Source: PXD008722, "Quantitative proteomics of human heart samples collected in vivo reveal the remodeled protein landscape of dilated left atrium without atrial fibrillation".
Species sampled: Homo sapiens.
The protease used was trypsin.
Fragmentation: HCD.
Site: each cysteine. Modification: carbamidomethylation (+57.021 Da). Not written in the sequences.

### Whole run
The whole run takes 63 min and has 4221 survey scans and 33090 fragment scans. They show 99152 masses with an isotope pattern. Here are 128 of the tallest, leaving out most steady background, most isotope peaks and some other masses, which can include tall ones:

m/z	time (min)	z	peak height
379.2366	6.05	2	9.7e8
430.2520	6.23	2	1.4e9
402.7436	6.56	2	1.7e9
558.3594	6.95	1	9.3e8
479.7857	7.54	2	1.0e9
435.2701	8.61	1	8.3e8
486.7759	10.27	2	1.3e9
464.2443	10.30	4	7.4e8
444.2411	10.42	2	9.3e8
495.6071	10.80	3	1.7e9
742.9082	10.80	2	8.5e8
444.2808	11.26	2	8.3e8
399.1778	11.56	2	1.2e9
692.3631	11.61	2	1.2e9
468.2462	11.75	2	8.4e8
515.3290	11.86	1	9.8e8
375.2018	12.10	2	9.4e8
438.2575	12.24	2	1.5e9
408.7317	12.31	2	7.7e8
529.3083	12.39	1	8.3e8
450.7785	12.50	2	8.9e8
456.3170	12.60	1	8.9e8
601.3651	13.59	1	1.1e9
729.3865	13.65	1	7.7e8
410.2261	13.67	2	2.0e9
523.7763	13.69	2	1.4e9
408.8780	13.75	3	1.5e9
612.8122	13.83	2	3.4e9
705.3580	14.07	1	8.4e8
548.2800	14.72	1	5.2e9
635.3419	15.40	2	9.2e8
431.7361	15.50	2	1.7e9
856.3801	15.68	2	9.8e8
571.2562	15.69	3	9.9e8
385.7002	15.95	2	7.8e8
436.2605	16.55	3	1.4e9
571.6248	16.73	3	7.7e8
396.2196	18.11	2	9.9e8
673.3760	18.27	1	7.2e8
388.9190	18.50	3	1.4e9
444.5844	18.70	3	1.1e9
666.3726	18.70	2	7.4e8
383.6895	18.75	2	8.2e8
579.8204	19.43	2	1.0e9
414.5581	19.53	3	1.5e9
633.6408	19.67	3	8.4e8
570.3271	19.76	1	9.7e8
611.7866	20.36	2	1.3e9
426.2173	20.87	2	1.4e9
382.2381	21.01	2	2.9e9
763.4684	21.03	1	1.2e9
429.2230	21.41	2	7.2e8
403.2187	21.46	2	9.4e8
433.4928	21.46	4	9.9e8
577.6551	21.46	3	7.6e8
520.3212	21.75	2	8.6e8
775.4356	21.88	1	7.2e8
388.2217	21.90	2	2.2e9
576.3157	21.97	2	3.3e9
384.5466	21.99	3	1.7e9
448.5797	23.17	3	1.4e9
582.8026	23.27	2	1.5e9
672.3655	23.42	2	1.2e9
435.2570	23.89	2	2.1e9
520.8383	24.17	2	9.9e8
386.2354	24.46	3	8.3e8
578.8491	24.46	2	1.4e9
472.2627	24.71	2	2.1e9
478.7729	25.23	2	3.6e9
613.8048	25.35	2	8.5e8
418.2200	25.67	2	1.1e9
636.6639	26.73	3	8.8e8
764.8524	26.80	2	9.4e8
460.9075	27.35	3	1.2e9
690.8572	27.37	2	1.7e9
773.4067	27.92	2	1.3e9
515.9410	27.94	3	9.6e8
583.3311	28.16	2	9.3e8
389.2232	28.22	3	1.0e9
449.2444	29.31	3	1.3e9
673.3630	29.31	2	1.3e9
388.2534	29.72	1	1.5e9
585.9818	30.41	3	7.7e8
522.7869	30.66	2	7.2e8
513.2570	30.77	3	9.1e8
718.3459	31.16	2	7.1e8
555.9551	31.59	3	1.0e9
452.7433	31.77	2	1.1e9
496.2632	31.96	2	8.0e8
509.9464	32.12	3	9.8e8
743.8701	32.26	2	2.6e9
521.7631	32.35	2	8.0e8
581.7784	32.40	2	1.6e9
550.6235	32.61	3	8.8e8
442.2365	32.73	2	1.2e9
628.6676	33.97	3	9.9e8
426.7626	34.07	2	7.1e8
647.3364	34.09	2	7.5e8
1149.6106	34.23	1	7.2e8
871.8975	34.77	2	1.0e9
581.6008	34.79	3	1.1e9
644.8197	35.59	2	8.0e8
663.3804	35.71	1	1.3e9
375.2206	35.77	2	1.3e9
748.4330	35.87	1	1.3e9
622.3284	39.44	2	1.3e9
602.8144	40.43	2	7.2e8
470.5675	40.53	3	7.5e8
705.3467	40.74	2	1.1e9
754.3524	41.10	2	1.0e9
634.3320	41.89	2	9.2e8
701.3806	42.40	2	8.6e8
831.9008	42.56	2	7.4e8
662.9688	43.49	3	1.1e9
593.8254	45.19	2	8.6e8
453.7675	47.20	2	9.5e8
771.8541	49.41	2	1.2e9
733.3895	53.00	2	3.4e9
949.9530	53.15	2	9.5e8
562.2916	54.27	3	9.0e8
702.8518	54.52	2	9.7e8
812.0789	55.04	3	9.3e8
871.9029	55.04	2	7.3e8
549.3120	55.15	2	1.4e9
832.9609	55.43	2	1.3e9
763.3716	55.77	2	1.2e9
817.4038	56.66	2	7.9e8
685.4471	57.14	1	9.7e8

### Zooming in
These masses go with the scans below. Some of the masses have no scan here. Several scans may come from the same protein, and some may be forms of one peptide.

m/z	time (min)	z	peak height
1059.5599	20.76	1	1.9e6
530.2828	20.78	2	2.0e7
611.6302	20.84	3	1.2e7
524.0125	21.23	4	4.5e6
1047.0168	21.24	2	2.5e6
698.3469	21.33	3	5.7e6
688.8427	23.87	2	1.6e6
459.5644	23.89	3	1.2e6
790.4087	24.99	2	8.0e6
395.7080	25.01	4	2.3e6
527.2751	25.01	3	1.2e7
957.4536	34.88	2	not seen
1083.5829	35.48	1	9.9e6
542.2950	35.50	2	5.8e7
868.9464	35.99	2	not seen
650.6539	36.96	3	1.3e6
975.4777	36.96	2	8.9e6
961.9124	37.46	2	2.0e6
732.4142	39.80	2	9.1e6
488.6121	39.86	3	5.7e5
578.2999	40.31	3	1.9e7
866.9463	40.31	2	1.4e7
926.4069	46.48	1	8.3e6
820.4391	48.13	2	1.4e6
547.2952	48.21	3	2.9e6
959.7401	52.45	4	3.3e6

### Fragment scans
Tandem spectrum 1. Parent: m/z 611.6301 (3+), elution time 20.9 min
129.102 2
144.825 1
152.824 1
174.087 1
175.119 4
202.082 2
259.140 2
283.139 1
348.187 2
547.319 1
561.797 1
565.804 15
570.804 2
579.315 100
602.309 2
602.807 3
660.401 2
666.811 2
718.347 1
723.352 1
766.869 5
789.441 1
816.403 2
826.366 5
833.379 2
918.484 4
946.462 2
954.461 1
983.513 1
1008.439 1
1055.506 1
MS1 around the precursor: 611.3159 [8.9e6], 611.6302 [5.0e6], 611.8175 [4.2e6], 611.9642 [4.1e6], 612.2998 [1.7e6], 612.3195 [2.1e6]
Candidates, best first:
* NSVSLSW(kyn)TKPEHDGGSK (40%)
Protein: Titin (TTN, Q8WZ42), if the peptide is right
Marked peaks:
* 348.19 = y4
* 826.37 = y8
* 954.46 = y9
* 1055.51 = y10
* 666.81 = y12²⁺
* 723.35 = y13²⁺
* 766.87 = y14²⁺
* 816.40 = y15²⁺
* 202.08 = b2
* 129.10 = y1-H2O
* 283.14 = b3-H2O
* 174.09 = a2

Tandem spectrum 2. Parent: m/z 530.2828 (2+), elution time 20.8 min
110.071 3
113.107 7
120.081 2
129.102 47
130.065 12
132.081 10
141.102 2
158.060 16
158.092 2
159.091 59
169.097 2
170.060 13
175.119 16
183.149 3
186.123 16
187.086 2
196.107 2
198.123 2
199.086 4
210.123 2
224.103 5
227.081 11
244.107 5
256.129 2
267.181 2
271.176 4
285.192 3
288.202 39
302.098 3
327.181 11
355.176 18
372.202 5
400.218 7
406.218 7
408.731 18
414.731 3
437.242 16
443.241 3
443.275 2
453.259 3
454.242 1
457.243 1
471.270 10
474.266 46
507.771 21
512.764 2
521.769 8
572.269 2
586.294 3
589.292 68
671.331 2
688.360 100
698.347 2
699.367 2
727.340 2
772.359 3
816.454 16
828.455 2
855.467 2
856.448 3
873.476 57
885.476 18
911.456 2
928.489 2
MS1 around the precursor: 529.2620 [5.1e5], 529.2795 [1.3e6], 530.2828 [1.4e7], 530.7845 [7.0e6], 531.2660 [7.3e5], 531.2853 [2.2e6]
Candidates, best first:
* WGKVDGEIR (99%)
Protein: Titin (TTN, Q8WZ42)
Marked peaks:
* 175.12 = y1
* 288.20 = y2
* 474.27 = y4
* 589.29 = y5
* 688.36 = y6
* 816.45 = y7
* 408.73 = y7²⁺
* 873.48 = y8
* 437.24 = y8²⁺
* 244.11 = b2
* 372.20 = b3
* 471.27 = b4
* 586.29 = b5
* 772.36 = b7
* 158.09 = y1-NH3
* 271.18 = y2-NH3
* 400.22 = y3-NH3
* 457.24 = y4-NH3
* 572.27 = y5-NH3
* 671.33 = y6-NH3
* 855.47 = y8-H2O
* 856.45 = y8-NH3
* 355.18 = b3-NH3
* 453.26 = b4-H2O
* 454.24 = b4-NH3
* 443.28 = a4
* 521.77 = precursor-NH3²⁺
* 186.12 = int. GK
* 285.19 = int. GKV
* 302.10 = int. DGE
* 159.09 = Imm-W

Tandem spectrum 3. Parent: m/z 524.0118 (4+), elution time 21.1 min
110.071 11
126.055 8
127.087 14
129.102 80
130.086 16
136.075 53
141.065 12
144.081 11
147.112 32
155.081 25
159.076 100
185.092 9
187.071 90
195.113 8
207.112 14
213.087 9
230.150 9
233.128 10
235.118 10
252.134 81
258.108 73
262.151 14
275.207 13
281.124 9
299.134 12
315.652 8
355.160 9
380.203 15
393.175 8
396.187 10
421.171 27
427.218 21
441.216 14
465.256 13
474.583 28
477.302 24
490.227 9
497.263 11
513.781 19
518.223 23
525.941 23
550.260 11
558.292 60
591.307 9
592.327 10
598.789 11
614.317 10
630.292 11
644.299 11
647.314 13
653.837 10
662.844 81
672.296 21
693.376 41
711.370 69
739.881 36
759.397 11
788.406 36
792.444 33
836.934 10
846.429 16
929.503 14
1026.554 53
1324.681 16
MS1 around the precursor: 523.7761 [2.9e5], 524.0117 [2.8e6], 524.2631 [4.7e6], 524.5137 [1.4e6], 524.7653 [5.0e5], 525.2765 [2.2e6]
Candidates, best first:
* DAAYPPGPPSNPHVTDTTKK (99%)
Protein: Titin (TTN, Q8WZ42)
Marked peaks:
* 147.11 = y1
* 275.21 = y2
* 477.30 = y4
* 592.33 = y5
* 693.38 = y6
* 792.44 = y7
* 929.50 = y8
* 465.26 = y8²⁺
* 1026.55 = y9
* 513.78 = y9²⁺
* 614.32 = y11²⁺
* 1324.68 = y12
* 662.84 = y12²⁺
* 711.37 = y13²⁺
* 474.58 = y13³⁺
* 739.88 = y14²⁺
* 788.41 = y15²⁺
* 525.94 = y15³⁺
* 836.93 = y16²⁺
* 558.29 = y16³⁺
* 187.07 = b2
* 258.11 = b3
* 421.17 = b4
* 518.22 = b5
* 672.30 = b7
* 129.10 = y1-H2O
* 130.09 = y1-NH3
* 230.15 = y4-H2O²⁺
* 653.84 = y12-H2O²⁺
* 159.08 = a2
* 393.18 = a4
* 490.23 = a5
* 644.30 = a7
* 127.09 = int. PG-CO
* 155.08 = int. PG
* 185.09 = int. PS
* 195.11 = int. PP
* 235.12 = int. PH
* 252.13 = int. PPG
* 281.12 = int. PSN-H2O
* 299.13 = int. PSN
* 396.19 = int. PPSN
* 550.26 = int. PHVTD
* 110.07 = Imm-H
* 136.08 = Imm-Y

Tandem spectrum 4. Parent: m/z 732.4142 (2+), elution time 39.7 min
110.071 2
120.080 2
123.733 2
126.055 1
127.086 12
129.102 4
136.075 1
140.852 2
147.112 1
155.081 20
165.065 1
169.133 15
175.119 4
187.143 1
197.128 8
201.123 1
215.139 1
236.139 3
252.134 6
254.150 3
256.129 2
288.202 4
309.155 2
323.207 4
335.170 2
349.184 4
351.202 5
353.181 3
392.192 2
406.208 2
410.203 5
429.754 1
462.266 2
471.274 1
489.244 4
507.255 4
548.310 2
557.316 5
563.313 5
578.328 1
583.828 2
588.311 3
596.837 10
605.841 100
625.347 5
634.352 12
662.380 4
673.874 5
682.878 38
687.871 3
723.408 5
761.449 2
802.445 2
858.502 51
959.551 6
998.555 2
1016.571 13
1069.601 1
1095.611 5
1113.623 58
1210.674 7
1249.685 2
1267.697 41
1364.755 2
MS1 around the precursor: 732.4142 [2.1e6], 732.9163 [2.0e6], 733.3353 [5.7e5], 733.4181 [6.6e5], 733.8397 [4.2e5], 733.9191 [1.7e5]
Candidates, best first:
* VPGPPGTPVVTLSSR (99%)
Protein: Titin (TTN, Q8WZ42)
Marked peaks:
* 175.12 = y1
* 349.18 = y3
* 462.27 = y4
* 563.31 = y5
* 662.38 = y6
* 761.45 = y7
* 858.50 = y8
* 429.75 = y8²⁺
* 959.55 = y9
* 1016.57 = y10
* 1113.62 = y11
* 557.32 = y11²⁺
* 1210.67 = y12
* 605.84 = y12²⁺
* 1267.70 = y13
* 634.35 = y13²⁺
* 1364.76 = y14
* 682.88 = y14²⁺
* 197.13 = b2
* 254.15 = b3
* 351.20 = b4
* 802.45 = b9
* 471.27 = y9-H2O²⁺
* 998.56 = y10-H2O
* 1095.61 = y11-H2O
* 548.31 = y11-H2O²⁺
* 596.84 = y12-H2O²⁺
* 1249.69 = y13-H2O
* 625.35 = y13-H2O²⁺
* 673.87 = y14-H2O²⁺
* 236.14 = b3-H2O
* 588.31 = b7-H2O
* 169.13 = a2
* 323.21 = a4
* 723.41 = precursor-H2O²⁺
* 127.09 = int. PG-CO
* 155.08 = int. PG
* 187.14 = int. TL-CO
* 201.12 = int. VT
* 215.14 = int. TL
* 252.13 = int. PGP
* 256.13 = int. PGT
* 309.16 = int. GPPG
* 353.18 = int. PPGT
* 406.21 = int. PGPPG
* 507.26 = int. PGPPGT

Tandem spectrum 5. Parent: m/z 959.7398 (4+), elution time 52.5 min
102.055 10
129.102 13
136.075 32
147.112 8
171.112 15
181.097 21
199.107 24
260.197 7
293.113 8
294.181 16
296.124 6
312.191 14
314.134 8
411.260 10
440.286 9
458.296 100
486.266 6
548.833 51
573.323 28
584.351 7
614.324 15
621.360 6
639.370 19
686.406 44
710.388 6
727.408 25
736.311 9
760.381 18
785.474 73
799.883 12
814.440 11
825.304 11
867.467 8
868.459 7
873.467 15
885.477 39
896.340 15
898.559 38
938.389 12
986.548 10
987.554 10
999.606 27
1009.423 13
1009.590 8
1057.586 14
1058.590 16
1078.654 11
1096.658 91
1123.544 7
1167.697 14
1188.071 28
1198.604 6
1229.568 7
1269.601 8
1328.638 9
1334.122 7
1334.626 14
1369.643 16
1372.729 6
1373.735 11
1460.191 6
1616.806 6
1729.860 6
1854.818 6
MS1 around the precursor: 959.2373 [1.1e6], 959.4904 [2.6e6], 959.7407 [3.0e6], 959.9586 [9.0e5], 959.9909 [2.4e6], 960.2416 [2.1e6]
Candidates, best first:
* AKNTAGAISAPSESTETIICKDEYEAPTIVLDPTIK isolated at M+2 (99%)
Protein: Titin (TTN, Q8WZ42)
Marked peaks:
* 147.11 = y1
* 260.20 = y2
* 458.30 = y4
* 573.32 = y5
* 686.41 = y6
* 785.47 = y7
* 898.56 = y8
* 999.61 = y9
* 1096.66 = y10
* 548.83 = y10²⁺
* 1167.70 = y11
* 584.35 = y11²⁺
* 486.27 = b5
* 614.32 = b7
* 727.41 = b8
* 814.44 = b9
* 885.48 = b10
* 1198.60 = b13
* 1729.86 = b18
* 1123.54 = b22²⁺
* 1188.07 = b23²⁺
* 1269.60 = b24²⁺
* 1334.12 = b25²⁺
* 1369.64 = b26²⁺
* 129.10 = y1-H2O
* 440.29 = y4-H2O
* 1078.65 = y10-H2O
* 710.39 = b8-NH3
* 867.47 = b10-H2O
* 799.88 = b17-H2O²⁺
* 1460.19 = b28-NH3²⁺
* 171.11 = int. PT-CO
* 181.10 = int. PT-H2O
* 199.11 = int. PT
* 293.11 = int. EY
* 294.18 = int. PTI-H2O
* 296.12 = int. PSE-H2O
* 312.19 = int. PTI
* 314.13 = int. PSE
* 411.26 = int. PTIV
* 639.37 = int. PTIVLD
* 102.06 = Imm-E
* 136.08 = Imm-Y
* 1334.63 = b25²⁺ 13C

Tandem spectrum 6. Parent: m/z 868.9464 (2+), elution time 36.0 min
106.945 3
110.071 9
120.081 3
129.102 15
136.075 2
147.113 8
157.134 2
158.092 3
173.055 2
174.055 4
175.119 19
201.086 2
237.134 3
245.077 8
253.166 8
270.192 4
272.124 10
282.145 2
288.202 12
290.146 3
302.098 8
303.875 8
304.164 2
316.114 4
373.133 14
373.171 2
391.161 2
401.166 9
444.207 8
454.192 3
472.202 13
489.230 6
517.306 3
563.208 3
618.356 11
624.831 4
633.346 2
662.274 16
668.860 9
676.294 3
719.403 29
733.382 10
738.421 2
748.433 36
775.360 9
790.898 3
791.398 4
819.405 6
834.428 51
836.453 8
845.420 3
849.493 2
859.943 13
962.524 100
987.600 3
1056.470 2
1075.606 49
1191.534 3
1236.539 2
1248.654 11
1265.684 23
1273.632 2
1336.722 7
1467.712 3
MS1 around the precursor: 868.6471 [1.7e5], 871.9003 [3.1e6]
Candidates, best first:
* VGDEAW(kyn)IKDTTGTALR (90%)
Protein: Titin (TTN, Q8WZ42)
Marked peaks:
* 175.12 = y1
* 288.20 = y2
* 517.31 = y5
* 618.36 = y6
* 719.40 = y7
* 834.43 = y8
* 962.52 = y9
* 1075.61 = y10
* 1265.68 = y11
* 633.35 = y11²⁺
* 1336.72 = y12
* 668.86 = y12²⁺
* 733.38 = y13²⁺
* 790.90 = y14²⁺
* 819.41 = y15²⁺
* 272.12 = b3
* 401.17 = b4
* 472.20 = b5
* 662.27 = b6
* 775.36 = b7
* 158.09 = y1-NH3
* 270.19 = y2-H2O
* 1248.65 = y11-NH3
* 624.83 = y11-NH3²⁺
* 454.19 = b5-H2O
* 129.10 = a2
* 373.17 = a4
* 444.21 = a5
* 859.94 = precursor-H2O²⁺
* 173.06 = int. GD
* 201.09 = int. EA
* 245.08 = int. DE
* 302.10 = int. GDE
* 304.16 = int. W(kyn)I
* 316.11 = int. DEA
* 373.13 = int. GDEA
* 391.16 = int. EAW(kyn)
* 791.40 = y14²⁺ 13C

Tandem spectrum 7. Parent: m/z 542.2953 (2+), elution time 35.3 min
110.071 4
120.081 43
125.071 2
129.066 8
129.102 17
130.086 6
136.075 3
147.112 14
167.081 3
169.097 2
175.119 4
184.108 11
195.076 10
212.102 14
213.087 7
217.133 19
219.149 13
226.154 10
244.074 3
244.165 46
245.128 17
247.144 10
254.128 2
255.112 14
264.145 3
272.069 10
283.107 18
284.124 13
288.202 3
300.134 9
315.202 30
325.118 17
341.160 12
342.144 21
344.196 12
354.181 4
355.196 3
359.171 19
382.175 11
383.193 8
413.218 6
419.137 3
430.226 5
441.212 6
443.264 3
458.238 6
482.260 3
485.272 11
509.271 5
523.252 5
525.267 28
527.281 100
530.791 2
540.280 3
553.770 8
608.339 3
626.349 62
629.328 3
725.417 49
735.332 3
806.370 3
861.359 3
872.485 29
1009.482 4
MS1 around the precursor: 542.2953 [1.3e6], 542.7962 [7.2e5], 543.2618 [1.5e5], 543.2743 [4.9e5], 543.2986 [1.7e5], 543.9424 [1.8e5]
Candidates, best first:
* NPFVVPDAPK (99%)
Protein: Titin (TTN, Q8WZ42)
Marked peaks:
* 147.11 = y1
* 244.17 = y2
* 315.20 = y3
* 430.23 = y4
* 527.28 = y5
* 264.15 = y5²⁺
* 626.35 = y6
* 725.42 = y7
* 872.49 = y8
* 485.27 = y9²⁺
* 212.10 = b2
* 359.17 = b3
* 458.24 = b4
* 129.10 = y1-H2O
* 130.09 = y1-NH3
* 226.15 = y2-H2O
* 509.27 = y5-H2O
* 608.34 = y6-H2O
* 195.08 = b2-NH3
* 341.16 = b3-H2O
* 342.14 = b3-NH3
* 441.21 = b4-NH3
* 540.28 = b5-NH3
* 184.11 = a2
* 169.10 = int. AP
* 213.09 = int. PD
* 217.13 = int. PF-CO
* 219.15 = int. FV-CO
* 245.13 = int. PF
* 247.14 = int. FV
* 284.12 = int. PDA
* 344.20 = int. PFV
* 383.19 = int. VPDA
* 443.26 = int. PFVV
* 120.08 = Imm-F

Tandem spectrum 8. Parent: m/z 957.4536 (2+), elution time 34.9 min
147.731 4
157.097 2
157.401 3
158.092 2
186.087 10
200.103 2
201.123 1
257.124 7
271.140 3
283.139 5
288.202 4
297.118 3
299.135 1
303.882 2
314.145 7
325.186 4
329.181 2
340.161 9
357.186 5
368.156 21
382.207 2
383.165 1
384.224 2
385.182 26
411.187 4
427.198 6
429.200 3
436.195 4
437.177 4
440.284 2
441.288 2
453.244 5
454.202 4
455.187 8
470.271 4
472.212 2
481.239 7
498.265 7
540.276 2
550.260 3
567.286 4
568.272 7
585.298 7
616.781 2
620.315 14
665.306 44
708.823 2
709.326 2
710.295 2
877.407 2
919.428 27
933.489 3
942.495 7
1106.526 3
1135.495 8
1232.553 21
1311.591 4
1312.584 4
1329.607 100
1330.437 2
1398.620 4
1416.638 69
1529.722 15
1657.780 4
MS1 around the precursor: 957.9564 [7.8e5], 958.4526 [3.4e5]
Candidates, best first:
* NAAGAISPPSEPSDAITCR (99%)
Protein: Titin (TTN, Q8WZ42)
Marked peaks:
* 436.20 = y3
* 620.32 = y5
* 919.43 = y8
* 1135.50 = y10
* 1232.55 = y11
* 616.78 = y11²⁺
* 1329.61 = y12
* 665.31 = y12²⁺
* 1416.64 = y13
* 708.82 = y13²⁺
* 1529.72 = y14
* 1657.78 = y16
* 186.09 = b2
* 257.12 = b3
* 314.15 = b4
* 385.18 = b5
* 498.27 = b6
* 585.30 = b7
* 1311.59 = y12-H2O
* 1312.58 = y12-NH3
* 1398.62 = y13-H2O
* 297.12 = b4-NH3
* 368.16 = b5-NH3
* 481.24 = b6-NH3
* 567.29 = b7-H2O
* 568.27 = b7-NH3
* 158.09 = a2
* 357.19 = a5
* 470.27 = a6
* 200.10 = int. AAG
* 201.12 = int. IS
* 271.14 = int. AAGA
* 329.18 = int. GAIS
* 411.19 = int. PPSE
* 709.33 = y13²⁺ 13C

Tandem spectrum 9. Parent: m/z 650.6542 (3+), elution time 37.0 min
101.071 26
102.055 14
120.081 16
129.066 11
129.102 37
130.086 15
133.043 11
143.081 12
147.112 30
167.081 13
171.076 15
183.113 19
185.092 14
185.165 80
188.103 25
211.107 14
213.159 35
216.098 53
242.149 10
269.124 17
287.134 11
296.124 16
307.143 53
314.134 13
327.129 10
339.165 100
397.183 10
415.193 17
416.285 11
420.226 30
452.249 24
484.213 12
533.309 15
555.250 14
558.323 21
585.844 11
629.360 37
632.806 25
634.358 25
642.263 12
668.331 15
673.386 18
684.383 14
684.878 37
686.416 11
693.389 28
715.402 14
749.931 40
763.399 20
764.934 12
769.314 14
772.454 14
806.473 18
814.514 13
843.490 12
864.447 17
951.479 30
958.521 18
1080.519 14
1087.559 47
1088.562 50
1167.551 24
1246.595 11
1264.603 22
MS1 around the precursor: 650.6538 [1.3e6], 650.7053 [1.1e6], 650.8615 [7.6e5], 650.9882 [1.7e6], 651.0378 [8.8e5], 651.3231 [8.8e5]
Candidates, best first:
* NTAGAISAPSESTETIICK (99%)
Protein: Titin (TTN, Q8WZ42)
Marked peaks:
* 147.11 = y1
* 307.14 = y2
* 420.23 = y3
* 533.31 = y4
* 634.36 = y5
* 763.40 = y6
* 864.45 = y7
* 951.48 = y8
* 1080.52 = y9
* 1167.55 = y10
* 1264.60 = y11
* 632.81 = y11²⁺
* 668.33 = y12²⁺
* 216.10 = b2
* 287.13 = b3
* 415.19 = b5
* 129.10 = y1-H2O
* 130.09 = y1-NH3
* 1246.60 = y11-H2O
* 269.12 = b3-H2O
* 327.13 = b4-NH3
* 397.18 = b5-H2O
* 188.10 = a2
* 242.15 = int. GAI
* 296.12 = int. PSE-H2O
* 314.13 = int. PSE
* 102.06 = Imm-E
* 133.04 = Imm-C(cam)

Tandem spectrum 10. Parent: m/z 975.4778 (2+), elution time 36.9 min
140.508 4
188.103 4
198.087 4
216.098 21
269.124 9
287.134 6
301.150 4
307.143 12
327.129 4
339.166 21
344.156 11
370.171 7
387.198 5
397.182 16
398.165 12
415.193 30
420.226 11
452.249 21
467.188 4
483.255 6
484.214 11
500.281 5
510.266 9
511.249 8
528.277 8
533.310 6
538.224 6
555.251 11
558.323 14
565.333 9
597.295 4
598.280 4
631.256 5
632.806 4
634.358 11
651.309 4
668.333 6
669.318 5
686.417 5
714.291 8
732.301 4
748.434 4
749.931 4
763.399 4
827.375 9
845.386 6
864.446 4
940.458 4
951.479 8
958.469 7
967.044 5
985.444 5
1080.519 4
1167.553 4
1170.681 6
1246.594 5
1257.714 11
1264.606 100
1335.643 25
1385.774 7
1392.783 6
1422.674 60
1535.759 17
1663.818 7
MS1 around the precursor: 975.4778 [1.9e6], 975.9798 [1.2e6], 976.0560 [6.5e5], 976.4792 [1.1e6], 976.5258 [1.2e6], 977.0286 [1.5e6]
The same neutral mass as scan 9, in a different charge state and at about the same time. The peaks in common include scan 9's y5, y6, y7, y8, y9, y10, y11 and y11²⁺.
Candidates, best first:
* NTAGAISAPSESTETIICK (99%)
Protein: Titin (TTN, Q8WZ42)
Marked peaks:
* 307.14 = y2
* 420.23 = y3
* 533.31 = y4
* 634.36 = y5
* 763.40 = y6
* 864.45 = y7
* 951.48 = y8
* 1080.52 = y9
* 1167.55 = y10
* 1264.61 = y11
* 632.81 = y11²⁺
* 1335.64 = y12
* 1422.67 = y13
* 1535.76 = y14
* 1663.82 = y16
* 216.10 = b2
* 287.13 = b3
* 344.16 = b4
* 415.19 = b5
* 528.28 = b6
* 1246.59 = y11-H2O
* 198.09 = b2-H2O
* 269.12 = b3-H2O
* 327.13 = b4-NH3
* 397.18 = b5-H2O
* 398.17 = b5-NH3
* 510.27 = b6-H2O
* 511.25 = b6-NH3
* 597.30 = b7-H2O
* 598.28 = b7-NH3
* 669.32 = b8-NH3
* 188.10 = a2
* 387.20 = a5
* 500.28 = a6
* 301.15 = int. TAGA
* 631.26 = int. PSESTE

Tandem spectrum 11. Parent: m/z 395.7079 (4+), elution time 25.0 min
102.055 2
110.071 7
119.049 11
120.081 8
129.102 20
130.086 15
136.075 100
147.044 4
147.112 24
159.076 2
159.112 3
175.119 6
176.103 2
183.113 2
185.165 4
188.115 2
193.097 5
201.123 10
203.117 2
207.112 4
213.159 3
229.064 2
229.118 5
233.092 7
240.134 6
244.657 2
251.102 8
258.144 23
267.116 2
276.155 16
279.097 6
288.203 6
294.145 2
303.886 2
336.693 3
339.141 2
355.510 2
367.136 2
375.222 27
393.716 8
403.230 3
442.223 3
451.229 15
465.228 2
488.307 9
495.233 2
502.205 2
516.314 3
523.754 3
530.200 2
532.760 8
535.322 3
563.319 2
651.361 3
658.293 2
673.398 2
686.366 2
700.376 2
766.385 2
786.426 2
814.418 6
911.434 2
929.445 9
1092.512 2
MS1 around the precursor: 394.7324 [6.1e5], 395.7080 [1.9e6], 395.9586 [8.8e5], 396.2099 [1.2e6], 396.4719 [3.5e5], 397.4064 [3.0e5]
Candidates, best first:
* YDGGHKLTGYIVEK (99%)
Protein: Titin (TTN, Q8WZ42)
Marked peaks:
* 147.11 = y1
* 276.16 = y2
* 375.22 = y3
* 188.12 = y3²⁺
* 488.31 = y4
* 244.66 = y4²⁺
* 279.10 = b2
* 530.20 = b5
* 658.29 = b6
* 929.45 = b9
* 465.23 = b9²⁺
* 1092.51 = b10
* 129.10 = y1-H2O
* 130.09 = y1-NH3
* 258.14 = y2-H2O
* 911.43 = b9-H2O
* 251.10 = a2
* 502.21 = a5
* 159.08 = int. TG
* 185.17 = int. IV-CO
* 201.12 = int. VE-CO
* 213.16 = int. IV
* 229.12 = int. VE
* 367.14 = int. DGGH
* 102.06 = Imm-E
* 110.07 = Imm-H
* 136.08 = Imm-Y

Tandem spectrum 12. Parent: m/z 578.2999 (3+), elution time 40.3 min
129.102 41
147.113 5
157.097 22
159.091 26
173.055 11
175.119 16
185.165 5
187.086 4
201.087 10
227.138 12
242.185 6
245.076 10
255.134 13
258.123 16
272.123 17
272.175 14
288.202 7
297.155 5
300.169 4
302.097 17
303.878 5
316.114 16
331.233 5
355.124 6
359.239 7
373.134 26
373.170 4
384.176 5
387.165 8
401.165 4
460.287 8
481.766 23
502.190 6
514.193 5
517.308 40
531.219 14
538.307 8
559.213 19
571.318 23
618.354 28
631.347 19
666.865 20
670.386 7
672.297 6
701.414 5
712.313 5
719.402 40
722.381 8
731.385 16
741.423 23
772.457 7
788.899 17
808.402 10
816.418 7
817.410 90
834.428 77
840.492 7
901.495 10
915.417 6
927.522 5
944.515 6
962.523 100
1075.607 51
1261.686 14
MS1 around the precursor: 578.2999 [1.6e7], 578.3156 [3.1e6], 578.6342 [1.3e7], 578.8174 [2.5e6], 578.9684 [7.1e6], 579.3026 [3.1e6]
Relative to scan 6, this peptide measures about 4.00 Da lighter. Shared peaks include scan 6's y1, y2, y5, y6, y7, y8, y9 and y10. Shifted by that mass, divided by the ion's charge: that scan's y11 to 1261.69, y11²⁺ to 631.35, y12²⁺ to 666.87, y13²⁺ to 731.39, y14²⁺ to 788.90.
Candidates, best first:
* VGDEAWIKDTTGTALR (99%)
Protein: Titin (TTN, Q8WZ42)
Marked peaks:
* 175.12 = y1
* 288.20 = y2
* 359.24 = y3
* 460.29 = y4
* 517.31 = y5
* 618.35 = y6
* 719.40 = y7
* 834.43 = y8
* 962.52 = y9
* 481.77 = y9²⁺
* 1075.61 = y10
* 538.31 = y10²⁺
* 1261.69 = y11
* 631.35 = y11²⁺
* 666.87 = y12²⁺
* 731.39 = y13²⁺
* 788.90 = y14²⁺
* 817.41 = y15²⁺
* 157.10 = b2
* 272.12 = b3
* 401.17 = b4
* 816.42 = y8-H2O
* 944.52 = y9-H2O
* 722.38 = y13-H2O²⁺
* 808.40 = y15-H2O²⁺
* 129.10 = a2
* 373.17 = a4
* 173.06 = int. GD
* 201.09 = int. EA
* 242.19 = int. IK
* 245.08 = int. DE
* 258.12 = int. AW
* 272.18 = int. WI-CO
* 300.17 = int. WI
* 302.10 = int. GDE
* 316.11 = int. DEA
* 373.13 = int. GDEA
* 387.17 = int. EAW
* 502.19 = int. DEAW
* 159.09 = Imm-W

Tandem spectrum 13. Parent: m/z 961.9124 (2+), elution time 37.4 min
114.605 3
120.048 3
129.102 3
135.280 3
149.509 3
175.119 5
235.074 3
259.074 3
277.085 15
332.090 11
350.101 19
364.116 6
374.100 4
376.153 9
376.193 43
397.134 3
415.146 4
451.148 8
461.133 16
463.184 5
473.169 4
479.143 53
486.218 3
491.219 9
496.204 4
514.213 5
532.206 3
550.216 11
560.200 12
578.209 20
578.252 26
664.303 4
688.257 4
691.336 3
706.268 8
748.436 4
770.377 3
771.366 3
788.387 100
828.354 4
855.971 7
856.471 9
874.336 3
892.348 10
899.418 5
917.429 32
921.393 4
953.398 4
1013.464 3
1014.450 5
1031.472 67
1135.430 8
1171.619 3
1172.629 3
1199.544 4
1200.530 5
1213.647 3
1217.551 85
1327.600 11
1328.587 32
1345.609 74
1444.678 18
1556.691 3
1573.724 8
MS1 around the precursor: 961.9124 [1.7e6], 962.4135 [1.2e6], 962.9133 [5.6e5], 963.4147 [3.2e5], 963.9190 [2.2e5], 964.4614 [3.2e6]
Candidates, best first:
* DSM(ox)EVQWNEPISDGGSR (99%)
Protein: Titin (TTN, Q8WZ42)
Marked peaks:
* 175.12 = y1
* 376.19 = y4
* 491.22 = y5
* 578.25 = y6
* 691.34 = y7
* 788.39 = y8
* 917.43 = y9
* 1031.47 = y10
* 1217.55 = y11
* 1345.61 = y12
* 1444.68 = y13
* 1573.72 = y14
* 350.10 = b3
* 479.14 = b4
* 578.21 = b5
* 706.27 = b6
* 892.35 = b7
* 1135.43 = b9
* 770.38 = y8-H2O
* 771.37 = y8-NH3
* 899.42 = y9-H2O
* 1013.46 = y10-H2O
* 1014.45 = y10-NH3
* 1199.54 = y11-H2O
* 1200.53 = y11-NH3
* 1327.60 = y12-H2O
* 1328.59 = y12-NH3
* 664.30 = y12-H2O²⁺
* 1556.69 = y14-NH3
* 332.09 = b3-H2O
* 415.15 = b4-CH4SO
* 461.13 = b4-H2O
* 514.21 = b5-CH4SO
* 560.20 = b5-H2O
* 688.26 = b6-H2O
* 828.35 = b7-CH4SO
* 874.34 = b7-H2O
* 451.15 = a4
* 550.22 = a5
* 953.40 = precursor-NH3²⁺
* 235.07 = int. SM(ox)
* 259.07 = int. M(ox)E-H2O
* 277.09 = int. M(ox)E
* 364.12 = int. SM(ox)E
* 376.15 = int. M(ox)EV
* 463.18 = int. SM(ox)EV

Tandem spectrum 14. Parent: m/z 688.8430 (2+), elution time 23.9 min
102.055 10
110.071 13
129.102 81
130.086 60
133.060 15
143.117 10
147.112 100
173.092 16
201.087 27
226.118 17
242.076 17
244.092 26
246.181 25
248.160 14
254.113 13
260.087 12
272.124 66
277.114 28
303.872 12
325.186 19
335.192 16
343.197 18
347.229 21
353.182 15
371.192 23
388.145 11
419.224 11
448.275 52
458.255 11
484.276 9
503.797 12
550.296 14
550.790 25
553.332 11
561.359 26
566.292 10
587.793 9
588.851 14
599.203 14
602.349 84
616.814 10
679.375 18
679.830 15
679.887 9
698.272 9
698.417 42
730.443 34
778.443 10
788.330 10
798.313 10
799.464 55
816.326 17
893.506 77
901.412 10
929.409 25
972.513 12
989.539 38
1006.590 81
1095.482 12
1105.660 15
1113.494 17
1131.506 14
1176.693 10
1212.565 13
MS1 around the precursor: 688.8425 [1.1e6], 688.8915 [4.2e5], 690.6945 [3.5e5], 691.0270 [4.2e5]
Candidates, best first:
* GSDQW(kyn)THITTVK (90%)
Protein: Titin (TTN, Q8WZ42)
Marked peaks:
* 147.11 = y1
* 246.18 = y2
* 347.23 = y3
* 448.28 = y4
* 561.36 = y5
* 698.42 = y6
* 799.46 = y7
* 989.54 = y8
* 616.81 = y10²⁺
* 260.09 = b3
* 388.15 = b4
* 816.33 = b7
* 929.41 = b8
* 1131.51 = b10
* 129.10 = y1-H2O
* 130.09 = y1-NH3
* 972.51 = y8-NH3
* 550.30 = y9-H2O²⁺
* 550.79 = y9-NH3²⁺
* 242.08 = b3-H2O
* 798.31 = b7-H2O
* 1113.49 = b10-H2O
* 1212.57 = b11-H2O
* 788.33 = a7
* 901.41 = a8
* 679.83 = precursor-H2O²⁺
* 244.09 = int. DQ
* 110.07 = Imm-H

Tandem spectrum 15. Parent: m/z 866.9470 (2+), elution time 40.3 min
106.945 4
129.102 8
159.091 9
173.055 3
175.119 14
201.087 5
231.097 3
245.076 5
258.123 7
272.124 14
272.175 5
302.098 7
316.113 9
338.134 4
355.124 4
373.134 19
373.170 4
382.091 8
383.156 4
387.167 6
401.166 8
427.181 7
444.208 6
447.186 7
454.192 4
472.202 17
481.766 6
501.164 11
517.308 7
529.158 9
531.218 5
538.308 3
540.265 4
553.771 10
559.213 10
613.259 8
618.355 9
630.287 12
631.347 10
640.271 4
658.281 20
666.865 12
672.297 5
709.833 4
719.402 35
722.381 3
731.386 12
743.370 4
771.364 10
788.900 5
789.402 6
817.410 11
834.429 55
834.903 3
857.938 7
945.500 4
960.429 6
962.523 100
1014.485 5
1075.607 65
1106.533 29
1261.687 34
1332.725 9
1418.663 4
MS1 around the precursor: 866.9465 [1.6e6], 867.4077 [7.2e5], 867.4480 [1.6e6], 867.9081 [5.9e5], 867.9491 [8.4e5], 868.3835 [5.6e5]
Same neutral mass as scan 12, at another charge and at about the same time. Recurring here: that scan's y10, y10²⁺, y11, y11²⁺, y12²⁺, y13²⁺, y14²⁺ and y15²⁺.
Candidates, best first:
* VGDEAWIKDTTGTALR (99%)
Protein: Titin (TTN, Q8WZ42)
Marked peaks:
* 175.12 = y1
* 517.31 = y5
* 618.36 = y6
* 719.40 = y7
* 834.43 = y8
* 962.52 = y9
* 481.77 = y9²⁺
* 1075.61 = y10
* 538.31 = y10²⁺
* 1261.69 = y11
* 631.35 = y11²⁺
* 1332.73 = y12
* 666.87 = y12²⁺
* 731.39 = y13²⁺
* 788.90 = y14²⁺
* 817.41 = y15²⁺
* 272.12 = b3
* 401.17 = b4
* 472.20 = b5
* 658.28 = b6
* 771.36 = b7
* 1014.49 = b9
* 945.50 = y9-NH3
* 722.38 = y13-H2O²⁺
* 383.16 = b4-H2O
* 454.19 = b5-H2O
* 640.27 = b6-H2O
* 129.10 = a2
* 373.17 = a4
* 444.21 = a5
* 630.29 = a6
* 743.37 = a7
* 857.94 = precursor-H2O²⁺
* 173.06 = int. GD
* 201.09 = int. EA
* 245.08 = int. DE
* 258.12 = int. AW
* 302.10 = int. GDE
* 316.11 = int. DEA
* 373.13 = int. GDEA
* 387.17 = int. EAW
* 159.09 = Imm-W
* 789.40 = y14²⁺ 13C

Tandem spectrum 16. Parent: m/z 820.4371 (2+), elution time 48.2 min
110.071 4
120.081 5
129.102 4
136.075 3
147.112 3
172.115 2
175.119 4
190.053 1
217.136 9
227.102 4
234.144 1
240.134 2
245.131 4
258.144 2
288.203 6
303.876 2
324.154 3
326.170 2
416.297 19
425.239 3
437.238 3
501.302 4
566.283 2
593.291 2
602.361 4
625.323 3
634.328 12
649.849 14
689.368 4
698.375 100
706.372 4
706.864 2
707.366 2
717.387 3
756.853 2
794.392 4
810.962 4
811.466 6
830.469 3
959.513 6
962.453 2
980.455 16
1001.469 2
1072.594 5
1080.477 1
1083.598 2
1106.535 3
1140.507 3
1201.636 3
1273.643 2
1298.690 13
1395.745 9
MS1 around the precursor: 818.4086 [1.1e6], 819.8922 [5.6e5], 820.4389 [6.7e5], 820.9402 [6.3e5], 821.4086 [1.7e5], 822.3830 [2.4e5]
Candidates, best first:
* MLPPEIELDADLRK (99%)
Protein: Titin (TTN, Q8WZ42)
Marked peaks:
* 147.11 = y1
* 416.30 = y3
* 602.36 = y5
* 717.39 = y6
* 830.47 = y7
* 959.51 = y8
* 1072.59 = y9
* 1201.64 = y10
* 1298.69 = y11
* 649.85 = y11²⁺
* 1395.75 = y12
* 698.38 = y12²⁺
* 245.13 = b2
* 129.10 = y1-H2O
* 689.37 = y12-H2O²⁺
* 217.14 = a2
* 227.10 = int. PE
* 324.15 = int. PPE
* 437.24 = int. LPPE
* 566.28 = int. PPEIE

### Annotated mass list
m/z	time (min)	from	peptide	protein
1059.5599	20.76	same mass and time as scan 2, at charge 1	WGKVDGEIR	TTN
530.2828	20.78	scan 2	WGKVDGEIR	TTN
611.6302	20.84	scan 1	NSVSLSW(kyn)TKPEHDGGSK (only a guess)	TTN, if the peptide is right
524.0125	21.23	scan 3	DAAYPPGPPSNPHVTDTTKK	TTN
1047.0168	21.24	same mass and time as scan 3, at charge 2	DAAYPPGPPSNPHVTDTTKK	TTN
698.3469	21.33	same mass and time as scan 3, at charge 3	DAAYPPGPPSNPHVTDTTKK	TTN
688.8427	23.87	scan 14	GSDQW(kyn)THITTVK	TTN
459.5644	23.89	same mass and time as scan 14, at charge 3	GSDQW(kyn)THITTVK	TTN
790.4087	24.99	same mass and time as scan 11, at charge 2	YDGGHKLTGYIVEK	TTN
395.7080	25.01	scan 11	YDGGHKLTGYIVEK	TTN
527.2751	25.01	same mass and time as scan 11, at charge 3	YDGGHKLTGYIVEK	TTN
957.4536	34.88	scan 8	NAAGAISPPSEPSDAITCR	TTN
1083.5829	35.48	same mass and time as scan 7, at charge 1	NPFVVPDAPK	TTN
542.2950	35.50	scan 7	NPFVVPDAPK	TTN
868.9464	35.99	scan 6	VGDEAW(kyn)IKDTTGTALR	TTN
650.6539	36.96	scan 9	NTAGAISAPSESTETIICK	TTN
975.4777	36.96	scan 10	NTAGAISAPSESTETIICK	TTN
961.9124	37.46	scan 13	DSM(ox)EVQWNEPISDGGSR	TTN
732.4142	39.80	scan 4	VPGPPGTPVVTLSSR	TTN
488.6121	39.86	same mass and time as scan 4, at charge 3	VPGPPGTPVVTLSSR	TTN
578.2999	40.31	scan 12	VGDEAWIKDTTGTALR	TTN
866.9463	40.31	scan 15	VGDEAWIKDTTGTALR	TTN
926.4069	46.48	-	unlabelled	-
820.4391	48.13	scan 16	MLPPEIELDADLRK	TTN
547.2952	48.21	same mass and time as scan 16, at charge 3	MLPPEIELDADLRK	TTN
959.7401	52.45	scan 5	AKNTAGAISAPSESTETIICKDEYEAPTIVLDPTIK isolated at M+2	TTN

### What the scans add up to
- Scans 2, 3, 4, 5, 6, 7, 8, 9, 10, 11, 12, 13, 14, 15 and 16: 12 peptides of Titin (TTN, Q8WZ42). These scans cover residues 21226-21239, 21277-21312, 21595-21614, 21641-21656, 21934-21945, 22362-22380, 22782-22795, 23267-23298, 23659-23668 and 23903-23911 of its 34350 residues. Scan 1 may belong here too.